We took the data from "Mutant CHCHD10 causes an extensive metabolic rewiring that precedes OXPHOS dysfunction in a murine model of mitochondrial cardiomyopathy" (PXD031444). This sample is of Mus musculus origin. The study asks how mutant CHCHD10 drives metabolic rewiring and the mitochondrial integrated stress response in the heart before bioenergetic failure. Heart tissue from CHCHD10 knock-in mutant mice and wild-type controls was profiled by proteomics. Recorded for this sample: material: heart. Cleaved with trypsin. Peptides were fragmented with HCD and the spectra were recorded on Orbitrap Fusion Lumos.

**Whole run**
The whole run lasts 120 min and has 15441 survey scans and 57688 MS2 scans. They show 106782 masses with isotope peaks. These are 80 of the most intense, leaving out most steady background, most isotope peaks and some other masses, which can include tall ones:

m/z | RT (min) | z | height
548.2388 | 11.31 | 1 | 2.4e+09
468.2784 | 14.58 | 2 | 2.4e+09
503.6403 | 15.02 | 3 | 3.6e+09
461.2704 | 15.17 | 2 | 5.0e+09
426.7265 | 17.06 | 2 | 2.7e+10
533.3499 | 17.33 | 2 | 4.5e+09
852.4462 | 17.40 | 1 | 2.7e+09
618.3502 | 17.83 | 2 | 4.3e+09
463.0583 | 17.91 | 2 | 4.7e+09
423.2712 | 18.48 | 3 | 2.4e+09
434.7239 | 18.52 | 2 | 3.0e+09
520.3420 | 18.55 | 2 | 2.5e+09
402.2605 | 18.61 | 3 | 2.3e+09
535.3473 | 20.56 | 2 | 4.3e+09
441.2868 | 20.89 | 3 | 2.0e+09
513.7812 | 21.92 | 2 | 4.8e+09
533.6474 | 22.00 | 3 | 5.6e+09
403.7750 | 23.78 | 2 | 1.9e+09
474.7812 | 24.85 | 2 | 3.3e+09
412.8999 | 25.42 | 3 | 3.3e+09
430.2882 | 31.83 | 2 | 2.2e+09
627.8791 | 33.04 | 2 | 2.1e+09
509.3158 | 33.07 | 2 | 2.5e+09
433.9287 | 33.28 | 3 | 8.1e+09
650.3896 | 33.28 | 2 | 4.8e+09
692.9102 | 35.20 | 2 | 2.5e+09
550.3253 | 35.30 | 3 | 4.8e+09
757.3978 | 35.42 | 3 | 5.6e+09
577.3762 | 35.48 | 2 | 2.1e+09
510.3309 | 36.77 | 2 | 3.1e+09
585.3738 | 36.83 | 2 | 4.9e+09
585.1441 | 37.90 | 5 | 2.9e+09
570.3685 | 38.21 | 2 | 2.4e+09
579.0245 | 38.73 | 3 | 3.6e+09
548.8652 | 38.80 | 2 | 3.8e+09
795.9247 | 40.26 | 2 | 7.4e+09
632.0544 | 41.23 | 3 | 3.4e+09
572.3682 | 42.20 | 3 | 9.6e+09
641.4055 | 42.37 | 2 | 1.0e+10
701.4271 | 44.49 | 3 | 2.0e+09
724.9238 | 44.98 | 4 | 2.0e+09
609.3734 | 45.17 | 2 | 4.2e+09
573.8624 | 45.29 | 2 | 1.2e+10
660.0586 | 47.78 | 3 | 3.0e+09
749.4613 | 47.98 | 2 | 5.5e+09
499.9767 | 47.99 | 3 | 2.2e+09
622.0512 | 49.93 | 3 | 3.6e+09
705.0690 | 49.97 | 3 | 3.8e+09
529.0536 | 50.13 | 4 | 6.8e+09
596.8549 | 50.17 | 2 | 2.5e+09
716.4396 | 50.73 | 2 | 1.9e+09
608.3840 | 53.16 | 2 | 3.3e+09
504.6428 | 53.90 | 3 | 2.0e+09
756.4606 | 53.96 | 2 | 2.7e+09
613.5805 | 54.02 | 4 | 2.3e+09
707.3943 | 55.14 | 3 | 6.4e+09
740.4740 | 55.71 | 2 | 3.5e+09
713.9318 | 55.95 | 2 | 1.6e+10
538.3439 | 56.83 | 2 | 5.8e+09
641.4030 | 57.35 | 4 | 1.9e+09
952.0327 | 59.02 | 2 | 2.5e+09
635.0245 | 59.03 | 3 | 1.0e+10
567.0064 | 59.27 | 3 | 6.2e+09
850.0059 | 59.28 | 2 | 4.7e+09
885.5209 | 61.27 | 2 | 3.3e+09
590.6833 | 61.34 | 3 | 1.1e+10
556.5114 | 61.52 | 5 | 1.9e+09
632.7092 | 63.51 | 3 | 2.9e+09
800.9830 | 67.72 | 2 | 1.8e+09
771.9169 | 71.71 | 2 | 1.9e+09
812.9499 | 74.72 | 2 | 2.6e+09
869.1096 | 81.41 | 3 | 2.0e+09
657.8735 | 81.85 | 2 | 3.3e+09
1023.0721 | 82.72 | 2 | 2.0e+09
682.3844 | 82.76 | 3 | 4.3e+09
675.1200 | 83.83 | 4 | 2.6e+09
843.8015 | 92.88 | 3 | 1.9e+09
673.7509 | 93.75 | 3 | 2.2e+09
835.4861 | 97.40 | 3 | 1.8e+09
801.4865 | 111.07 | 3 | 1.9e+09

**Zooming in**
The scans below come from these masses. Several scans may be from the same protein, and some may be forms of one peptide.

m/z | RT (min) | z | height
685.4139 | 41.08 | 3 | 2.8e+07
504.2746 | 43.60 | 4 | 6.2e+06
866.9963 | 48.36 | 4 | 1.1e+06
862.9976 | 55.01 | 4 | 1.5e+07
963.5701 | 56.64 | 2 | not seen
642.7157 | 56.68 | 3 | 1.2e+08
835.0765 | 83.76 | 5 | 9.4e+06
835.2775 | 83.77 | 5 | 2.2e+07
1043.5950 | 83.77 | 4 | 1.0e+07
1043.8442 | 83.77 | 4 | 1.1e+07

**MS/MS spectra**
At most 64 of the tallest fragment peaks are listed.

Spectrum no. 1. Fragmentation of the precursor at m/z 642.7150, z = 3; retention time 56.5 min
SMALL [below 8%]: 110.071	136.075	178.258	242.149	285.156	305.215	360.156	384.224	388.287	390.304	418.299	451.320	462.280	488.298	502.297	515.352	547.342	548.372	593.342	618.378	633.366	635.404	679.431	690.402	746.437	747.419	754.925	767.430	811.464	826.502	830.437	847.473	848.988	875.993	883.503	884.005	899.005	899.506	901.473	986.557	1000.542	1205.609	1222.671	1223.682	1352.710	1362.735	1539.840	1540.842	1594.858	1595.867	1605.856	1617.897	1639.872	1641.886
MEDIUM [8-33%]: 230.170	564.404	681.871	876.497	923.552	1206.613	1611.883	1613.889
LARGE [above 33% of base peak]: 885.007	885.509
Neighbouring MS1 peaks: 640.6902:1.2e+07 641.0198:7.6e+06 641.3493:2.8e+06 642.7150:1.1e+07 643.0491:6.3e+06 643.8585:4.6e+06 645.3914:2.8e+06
Peak assignments:
451.32	y_1
564.40	y_2
679.43	y_3
826.50	y_4
923.55	y_5
462.28	y_5 2+
690.40	y_9 2+
754.93	y_10 2+
418.30	b_1
547.34	b_2
618.38	b_3
746.44	b_4
502.30	b_6 2+
1362.74	b_9
681.87	b_9 2+
986.56	b_6-NH3
390.30	a_1
360.16	internal-PFD
305.22	cleaved tag
Putative IDs:
* [TMTpro]-LEAQTRPFDLK[TMTpro] [confident]
Source protein: Myosin-7 (Myh7, Q91Z83)

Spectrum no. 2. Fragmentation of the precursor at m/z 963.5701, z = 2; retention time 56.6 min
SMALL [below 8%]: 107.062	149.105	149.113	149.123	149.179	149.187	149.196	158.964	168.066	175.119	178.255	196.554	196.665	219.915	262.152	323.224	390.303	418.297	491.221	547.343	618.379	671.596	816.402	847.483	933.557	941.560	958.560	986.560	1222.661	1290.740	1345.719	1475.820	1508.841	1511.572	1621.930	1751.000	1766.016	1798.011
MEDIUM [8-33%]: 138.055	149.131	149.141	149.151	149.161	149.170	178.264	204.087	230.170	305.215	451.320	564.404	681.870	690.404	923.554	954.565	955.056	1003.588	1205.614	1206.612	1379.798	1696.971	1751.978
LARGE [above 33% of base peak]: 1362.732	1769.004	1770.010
The same neutral mass as scan 1, in a different charge state and at about the same time. The peaks in common include that scan's b_2, b_3, b_9, b_9 2+, y_1, y_2, y_5 and y_9 2+.
Peak assignments:
451.32	y_1
564.40	y_2
923.55	y_5
1379.80	y_9
690.40	y_9 2+
1508.84	y_10
418.30	b_1
547.34	b_2
618.38	b_3
847.48	b_5
1003.59	b_6
1362.73	b_9
681.87	b_9 2+
1475.82	b_10
1290.74	y_8-H2O
986.56	b_6-NH3
1345.72	b_9-NH3
390.30	a_1
954.57	p-H2O 2+
955.06	p-NH3 2+
305.22	cleaved tag
Putative IDs:
* [TMTpro]-LEAQTRPFDLK[TMTpro] [confident]
Source protein: Myosin-7 (Myh7, Q91Z83)

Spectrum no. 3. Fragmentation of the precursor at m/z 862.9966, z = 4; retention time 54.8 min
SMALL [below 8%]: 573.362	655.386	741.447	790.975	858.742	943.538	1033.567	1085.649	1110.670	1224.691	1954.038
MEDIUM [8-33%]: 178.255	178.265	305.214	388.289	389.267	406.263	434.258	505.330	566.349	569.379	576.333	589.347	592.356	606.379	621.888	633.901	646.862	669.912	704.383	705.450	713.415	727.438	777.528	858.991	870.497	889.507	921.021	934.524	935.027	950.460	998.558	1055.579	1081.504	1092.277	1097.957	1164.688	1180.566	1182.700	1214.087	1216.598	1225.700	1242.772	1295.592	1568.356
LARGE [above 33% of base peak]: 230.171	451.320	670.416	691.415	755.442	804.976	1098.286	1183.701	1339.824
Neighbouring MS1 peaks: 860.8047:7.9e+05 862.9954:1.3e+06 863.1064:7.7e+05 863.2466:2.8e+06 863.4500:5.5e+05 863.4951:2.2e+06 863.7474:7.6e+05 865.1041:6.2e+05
Peak assignments:
451.32	y_1
566.35	y_2
713.42	y_3
573.36	y_4 2+
1242.77	y_5
621.89	y_5 2+
1339.82	y_6
670.42	y_6 2+
727.44	y_7 2+
921.02	y_10 2+
406.26	b_1
505.33	b_2
606.38	b_3
705.45	b_4
569.38	b_5 2+
633.90	b_6 2+
691.42	b_7 2+
755.44	b_8 2+
804.98	b_9 2+
870.50	b_10 2+
934.52	b_11 2+
998.56	b_12 2+
1055.58	b_13 2+
858.74	p-NH3 4+
889.51	internal-PPK[TMTpro]FD
305.21	cleaved tag
858.99	p-NH3 4+ M+1
935.03	b_11 2+ M+1
Putative IDs:
* [TMTpro]-TVTVK[TMTpro]EDQVMQQNPPK[TMTpro]FDK[TMTpro] [confident]
Source protein: Myosin-7 (Myh7, Q91Z83)

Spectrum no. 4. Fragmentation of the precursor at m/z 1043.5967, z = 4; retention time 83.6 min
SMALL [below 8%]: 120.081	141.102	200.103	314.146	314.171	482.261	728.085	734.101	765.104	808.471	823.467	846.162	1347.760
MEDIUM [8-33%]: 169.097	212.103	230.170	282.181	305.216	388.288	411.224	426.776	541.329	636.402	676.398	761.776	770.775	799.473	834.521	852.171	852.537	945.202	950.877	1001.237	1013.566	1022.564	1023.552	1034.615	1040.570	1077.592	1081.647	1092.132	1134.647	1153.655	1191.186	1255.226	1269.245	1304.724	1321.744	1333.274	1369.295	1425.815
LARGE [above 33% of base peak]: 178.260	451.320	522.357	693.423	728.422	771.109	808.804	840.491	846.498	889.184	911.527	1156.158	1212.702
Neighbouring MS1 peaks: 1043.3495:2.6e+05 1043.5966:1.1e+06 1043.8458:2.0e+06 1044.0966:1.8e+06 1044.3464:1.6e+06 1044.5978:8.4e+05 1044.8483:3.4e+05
Peak assignments:
451.32	y_1
522.36	y_2
636.40	y_3
693.42	y_4
840.49	y_5
911.53	y_6
1040.57	y_7
1153.66	y_8
1321.74	y_10
852.54	b_2
426.78	b_2 2+
1081.65	b_4
541.33	b_4 2+
834.52	b_7 2+
1034.62	b_11 2+
1092.13	b_12 2+
728.42	b_12 3+
1156.16	b_13 2+
771.11	b_13 3+
1212.70	b_14 2+
808.80	b_14 3+
1269.25	b_15 2+
846.50	b_15 3+
1333.27	b_16 2+
889.18	b_16 3+
1425.82	b_18 2+
950.88	b_18 3+
676.40	y_4-NH3
823.47	y_5-NH3
1022.56	y_7-H2O
1023.55	y_7-NH3
1304.72	y_10-NH3
141.10	internal-PA-CO
169.10	internal-PA
200.10	internal-QA
212.10	internal-NP
282.18	internal-PAL
314.15	internal-QAN
314.17	internal-ALE
411.22	internal-PALE
482.26	internal-PALEA
120.08	imm F
305.22	cleaved tag
Putative IDs:
* [TMTpro]-K[TMTpro]DQTPGK[TMTpro]GTLEDQIIQANPALEAFGNAK[TMTpro] [confident]
Source protein: Myosin-7 (Myh7, Q91Z83)

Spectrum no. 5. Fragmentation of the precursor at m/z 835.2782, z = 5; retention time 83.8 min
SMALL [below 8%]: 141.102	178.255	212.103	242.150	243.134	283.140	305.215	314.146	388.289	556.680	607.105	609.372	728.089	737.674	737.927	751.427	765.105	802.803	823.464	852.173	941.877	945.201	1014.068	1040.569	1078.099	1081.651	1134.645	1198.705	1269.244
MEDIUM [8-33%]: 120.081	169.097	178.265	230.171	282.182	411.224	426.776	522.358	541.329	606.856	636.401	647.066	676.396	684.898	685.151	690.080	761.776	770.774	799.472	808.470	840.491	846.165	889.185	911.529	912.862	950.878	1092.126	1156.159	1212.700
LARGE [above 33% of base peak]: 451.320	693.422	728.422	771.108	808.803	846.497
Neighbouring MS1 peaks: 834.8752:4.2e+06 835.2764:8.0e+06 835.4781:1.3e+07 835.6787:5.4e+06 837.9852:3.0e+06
Peak assignments:
451.32	y_1
522.36	y_2
636.40	y_3
693.42	y_4
840.49	y_5
911.53	y_6
1040.57	y_7
426.78	b_2 2+
1081.65	b_4
541.33	b_4 2+
556.68	b_7 3+
609.37	b_9 3+
647.07	b_10 3+
690.08	b_11 3+
1092.13	b_12 2+
728.42	b_12 3+
1156.16	b_13 2+
771.11	b_13 3+
1212.70	b_14 2+
808.80	b_14 3+
1269.24	b_15 2+
846.50	b_15 3+
889.19	b_16 3+
912.86	b_17 3+
950.88	b_18 3+
676.40	y_4-NH3
823.46	y_5-NH3
141.10	internal-PA-CO
169.10	internal-PA
212.10	internal-NP
242.15	internal-QI
243.13	internal-LE
282.18	internal-PAL
283.14	internal-ANP
314.15	internal-QAN
411.22	internal-PALE
120.08	imm F
305.22	cleaved tag
Putative IDs:
* [TMTpro]-K[TMTpro]DQTPGK[TMTpro]GTLEDQIIQANPALEAFGNAK[TMTpro] at M+1 [probable]
Source protein: Myosin-7 (Myh7, Q91Z83)

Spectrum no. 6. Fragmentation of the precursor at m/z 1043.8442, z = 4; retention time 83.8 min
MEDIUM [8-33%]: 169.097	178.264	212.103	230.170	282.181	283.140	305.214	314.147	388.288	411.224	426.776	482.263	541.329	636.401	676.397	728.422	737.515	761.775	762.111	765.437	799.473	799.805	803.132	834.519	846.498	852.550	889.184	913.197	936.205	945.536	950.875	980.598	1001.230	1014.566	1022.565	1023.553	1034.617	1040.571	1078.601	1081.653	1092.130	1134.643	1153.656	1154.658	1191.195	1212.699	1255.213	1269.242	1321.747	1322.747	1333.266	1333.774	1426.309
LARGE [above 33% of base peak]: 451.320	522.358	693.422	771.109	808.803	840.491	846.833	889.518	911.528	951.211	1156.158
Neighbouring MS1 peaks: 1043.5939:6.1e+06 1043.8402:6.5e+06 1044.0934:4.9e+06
Peak assignments:
451.32	y_1
522.36	y_2
636.40	y_3
693.42	y_4
840.49	y_5
911.53	y_6
1040.57	y_7
1153.66	y_8
1321.75	y_10
737.52	b_1
852.55	b_2
426.78	b_2 2+
980.60	b_3
1081.65	b_4
541.33	b_4 2+
834.52	b_7 2+
1034.62	b_11 2+
1092.13	b_12 2+
728.42	b_12 3+
1156.16	b_13 2+
771.11	b_13 3+
1212.70	b_14 2+
808.80	b_14 3+
1269.24	b_15 2+
846.50	b_15 3+
1333.27	b_16 2+
889.18	b_16 3+
950.88	b_18 3+
676.40	y_4-NH3
1022.57	y_7-H2O
1023.55	y_7-NH3
169.10	internal-PA
212.10	internal-NP
282.18	internal-PAL
283.14	internal-ANP
314.15	internal-QAN
411.22	internal-PALE
482.26	internal-PALEA
305.21	cleaved tag
846.83	b_15 3+ M+1
889.52	b_16 3+ M+1
951.21	b_18 3+ M+1
1154.66	y_8 M+1
1322.75	y_10 M+1
1333.77	b_16 2+ M+1
Putative IDs:
* [TMTpro]-K[TMTpro]DQTPGK[TMTpro]GTLEDQIIQANPALEAFGNAK[TMTpro] at M+1 [possible]
* [TMTpro]-K[TMTpro]DQTPGK[TMTpro]GTLEDQIIQAN[Deamidated]PALEAFGNAK[TMTpro] [possible]
* [TMTpro]-K[TMTpro]DQTPGK[TMTpro]GTLEDQIIQ[Deamidated]ANPALEAFGNAK[TMTpro] [unlikely]
Either deamidation, or the instrument picked a heavier isotope.
Source protein: Myosin-7 (Myh7, Q91Z83)

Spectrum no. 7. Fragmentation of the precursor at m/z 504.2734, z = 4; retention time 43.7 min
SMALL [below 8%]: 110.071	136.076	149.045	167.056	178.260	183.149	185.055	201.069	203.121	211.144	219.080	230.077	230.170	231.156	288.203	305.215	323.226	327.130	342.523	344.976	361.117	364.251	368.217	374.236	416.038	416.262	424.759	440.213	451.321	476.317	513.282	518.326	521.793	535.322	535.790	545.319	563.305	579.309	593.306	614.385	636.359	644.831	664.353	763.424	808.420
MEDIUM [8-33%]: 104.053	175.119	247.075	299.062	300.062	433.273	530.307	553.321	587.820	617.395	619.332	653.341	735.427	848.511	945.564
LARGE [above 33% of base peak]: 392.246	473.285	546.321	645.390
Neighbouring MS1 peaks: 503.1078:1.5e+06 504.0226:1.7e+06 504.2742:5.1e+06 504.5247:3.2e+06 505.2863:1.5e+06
Peak assignments:
175.12	y_1
288.20	y_2
416.26	y_3
553.32	y_4
392.25	b_1
546.32	b_3
645.39	b_4
636.36	y_5-CH4SO
735.43	y_6-CH4SO
848.51	y_7-CH4SO
945.56	y_8-CH4SO
364.25	a_1
518.33	a_3
617.40	a_4
327.13	internal-DNP
361.12	internal-MDN
440.21	internal-DNPL
104.05	imm M
110.07	imm H
305.22	cleaved tag
Putative IDs:
* [TMTpro]-SPGVMDNPLVM[Oxidation]HQLR [likely]
* [TMTpro]-SPGVM[Oxidation]DNPLVMHQLR [unlikely]
Positional isomers that this scan does not fully resolve.
Source protein: Myosin-7 (Myh7, Q91Z83)

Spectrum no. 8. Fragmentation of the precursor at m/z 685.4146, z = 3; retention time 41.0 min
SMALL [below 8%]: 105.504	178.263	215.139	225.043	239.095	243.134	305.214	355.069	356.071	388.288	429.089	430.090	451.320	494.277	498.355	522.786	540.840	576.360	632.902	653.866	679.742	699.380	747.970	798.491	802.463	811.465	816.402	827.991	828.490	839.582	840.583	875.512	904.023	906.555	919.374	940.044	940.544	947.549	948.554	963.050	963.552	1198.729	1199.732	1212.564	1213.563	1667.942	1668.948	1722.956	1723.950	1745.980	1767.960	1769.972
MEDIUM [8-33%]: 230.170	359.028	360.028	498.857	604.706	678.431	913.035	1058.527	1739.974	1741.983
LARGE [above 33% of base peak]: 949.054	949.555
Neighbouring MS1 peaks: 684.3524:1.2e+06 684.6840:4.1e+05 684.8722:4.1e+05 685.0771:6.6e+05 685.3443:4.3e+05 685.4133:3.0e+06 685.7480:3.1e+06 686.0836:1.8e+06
Peak assignments:
451.32	y_1
498.86	y_3 2+
678.43	y_6 2+
906.56	y_10 2+
604.71	y_10 3+
243.13	b_2
699.38	b_6
1058.53	b_9
802.46	b_11 2+
747.97	y_7-NH3 2+
798.49	y_8-NH3 2+
215.14	a_2
679.74	p-NH3 3+
305.21	cleaved tag
Putative IDs:
* LEAQTRPFDLK[TMTpro]K[TMTpro] [possible]
Source protein: Myosin-7 (Myh7, Q91Z83), if the peptide is right

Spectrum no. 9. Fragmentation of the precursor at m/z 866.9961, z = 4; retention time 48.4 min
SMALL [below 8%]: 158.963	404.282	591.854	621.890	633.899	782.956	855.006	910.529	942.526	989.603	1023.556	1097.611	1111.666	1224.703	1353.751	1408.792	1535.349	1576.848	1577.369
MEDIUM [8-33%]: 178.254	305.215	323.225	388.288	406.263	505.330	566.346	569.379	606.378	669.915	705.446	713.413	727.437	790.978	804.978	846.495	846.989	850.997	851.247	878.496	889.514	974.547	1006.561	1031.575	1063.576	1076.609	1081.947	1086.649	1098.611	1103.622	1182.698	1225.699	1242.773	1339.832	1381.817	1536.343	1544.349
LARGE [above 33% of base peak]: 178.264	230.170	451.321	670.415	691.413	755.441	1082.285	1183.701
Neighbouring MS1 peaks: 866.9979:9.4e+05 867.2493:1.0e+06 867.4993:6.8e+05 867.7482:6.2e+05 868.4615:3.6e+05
Compared with scan 3, this peptide measures about 16.00 Da heavier. Shared peaks include that scan's y_1, y_2, y_3, y_5, y_5 2+, y_6, y_6 2+ and y_7 2+. Moved by the same mass, divided by the ion's charge: scan 3's b_10 2+ to 878.50, b_11 2+ to 942.53, b_12 2+ to 1006.56, b_13 2+ to 1063.58.
Peak assignments:
451.32	y_1
566.35	y_2
713.41	y_3
1242.77	y_5
621.89	y_5 2+
1339.83	y_6
670.42	y_6 2+
727.44	y_7 2+
406.26	b_1
505.33	b_2
606.38	b_3
705.45	b_4
569.38	b_5 2+
633.90	b_6 2+
1381.82	b_7
691.41	b_7 2+
755.44	b_8 2+
804.98	b_9 2+
878.50	b_10 2+
942.53	b_11 2+
1006.56	b_12 2+
1063.58	b_13 2+
782.96	y_8-NH3 2+
846.50	y_9-H2O 2+
846.99	y_9-NH3 2+
851.00	p-CH4SO 4+
889.51	internal-PPK[TMTpro]FD
305.22	cleaved tag
851.25	p-CH4SO 4+ M+1
Putative IDs:
* [TMTpro]-TVTVK[TMTpro]EDQVM[Oxidation]QQNPPK[TMTpro]FDK[TMTpro] [confident]
Source protein: Myosin-7 (Myh7, Q91Z83)

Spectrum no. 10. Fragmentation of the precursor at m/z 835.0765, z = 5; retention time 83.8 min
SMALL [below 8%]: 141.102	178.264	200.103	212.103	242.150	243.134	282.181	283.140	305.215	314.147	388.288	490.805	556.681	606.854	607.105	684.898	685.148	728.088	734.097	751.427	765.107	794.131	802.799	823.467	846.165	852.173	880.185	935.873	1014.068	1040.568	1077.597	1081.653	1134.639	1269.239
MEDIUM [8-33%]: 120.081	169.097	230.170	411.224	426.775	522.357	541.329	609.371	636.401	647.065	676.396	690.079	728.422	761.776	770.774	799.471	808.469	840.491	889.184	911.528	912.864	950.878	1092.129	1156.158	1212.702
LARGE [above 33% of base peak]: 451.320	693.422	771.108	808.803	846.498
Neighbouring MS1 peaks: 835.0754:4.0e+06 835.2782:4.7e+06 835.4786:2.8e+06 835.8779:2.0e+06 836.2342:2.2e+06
The same neutral mass as scan 4, at another charge and at about the same time. The peaks in common include scan 4's b_18 3+, y_1, y_2, y_3, y_4, y_5, y_6 and y_7.
Peak assignments:
451.32	y_1
522.36	y_2
636.40	y_3
693.42	y_4
840.49	y_5
911.53	y_6
1040.57	y_7
426.78	b_2 2+
490.81	b_3 2+
1081.65	b_4
541.33	b_4 2+
556.68	b_7 3+
609.37	b_9 3+
647.07	b_10 3+
690.08	b_11 3+
1092.13	b_12 2+
728.42	b_12 3+
1156.16	b_13 2+
771.11	b_13 3+
1212.70	b_14 2+
808.80	b_14 3+
1269.24	b_15 2+
846.50	b_15 3+
889.18	b_16 3+
912.86	b_17 3+
950.88	b_18 3+
676.40	y_4-NH3
823.47	y_5-NH3
141.10	internal-PA-CO
169.10	internal-PA
200.10	internal-QA
212.10	internal-NP
242.15	internal-QI
243.13	internal-LE
282.18	internal-PAL
283.14	internal-ANP
314.15	internal-QAN
411.22	internal-PALE
120.08	imm F
305.22	cleaved tag
Putative IDs:
* [TMTpro]-K[TMTpro]DQTPGK[TMTpro]GTLEDQIIQANPALEAFGNAK[TMTpro] [confident]
Source protein: Myosin-7 (Myh7, Q91Z83)

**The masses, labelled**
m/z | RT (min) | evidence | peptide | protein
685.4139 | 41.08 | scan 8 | LEAQTRPFDLK[TMTpro]K[TMTpro] (only a guess) | Myh7, if the peptide is right
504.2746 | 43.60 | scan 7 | [TMTpro]-SPGVMDNPLVM[Oxidation]HQLR (site uncertain) | Myh7
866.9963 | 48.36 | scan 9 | [TMTpro]-TVTVK[TMTpro]EDQVM[Oxidation]QQNPPK[TMTpro]FDK[TMTpro] | Myh7
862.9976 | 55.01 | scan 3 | [TMTpro]-TVTVK[TMTpro]EDQVMQQNPPK[TMTpro]FDK[TMTpro] | Myh7
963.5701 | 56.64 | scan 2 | [TMTpro]-LEAQTRPFDLK[TMTpro] | Myh7
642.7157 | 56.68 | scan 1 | [TMTpro]-LEAQTRPFDLK[TMTpro] | Myh7
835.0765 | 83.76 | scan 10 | [TMTpro]-K[TMTpro]DQTPGK[TMTpro]GTLEDQIIQANPALEAFGNAK[TMTpro] | Myh7
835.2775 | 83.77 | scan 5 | [TMTpro]-K[TMTpro]DQTPGK[TMTpro]GTLEDQIIQANPALEAFGNAK[TMTpro] at M+1 | Myh7
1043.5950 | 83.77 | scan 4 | [TMTpro]-K[TMTpro]DQTPGK[TMTpro]GTLEDQIIQANPALEAFGNAK[TMTpro] | Myh7
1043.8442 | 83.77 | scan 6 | [TMTpro]-K[TMTpro]DQTPGK[TMTpro]GTLEDQIIQANPALEAFGNAK[TMTpro] at M+1 (uncertain) | Myh7

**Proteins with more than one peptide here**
- Scans 1, 2, 3, 4, 5, 6, 7, 9 and 10: 4 peptides of Myosin-7 (Myh7, Q91Z83). These scans cover residues 24-34, 68-86, 207-234 and 680-694 of its 1935 residues. Scan 8 may belong here too.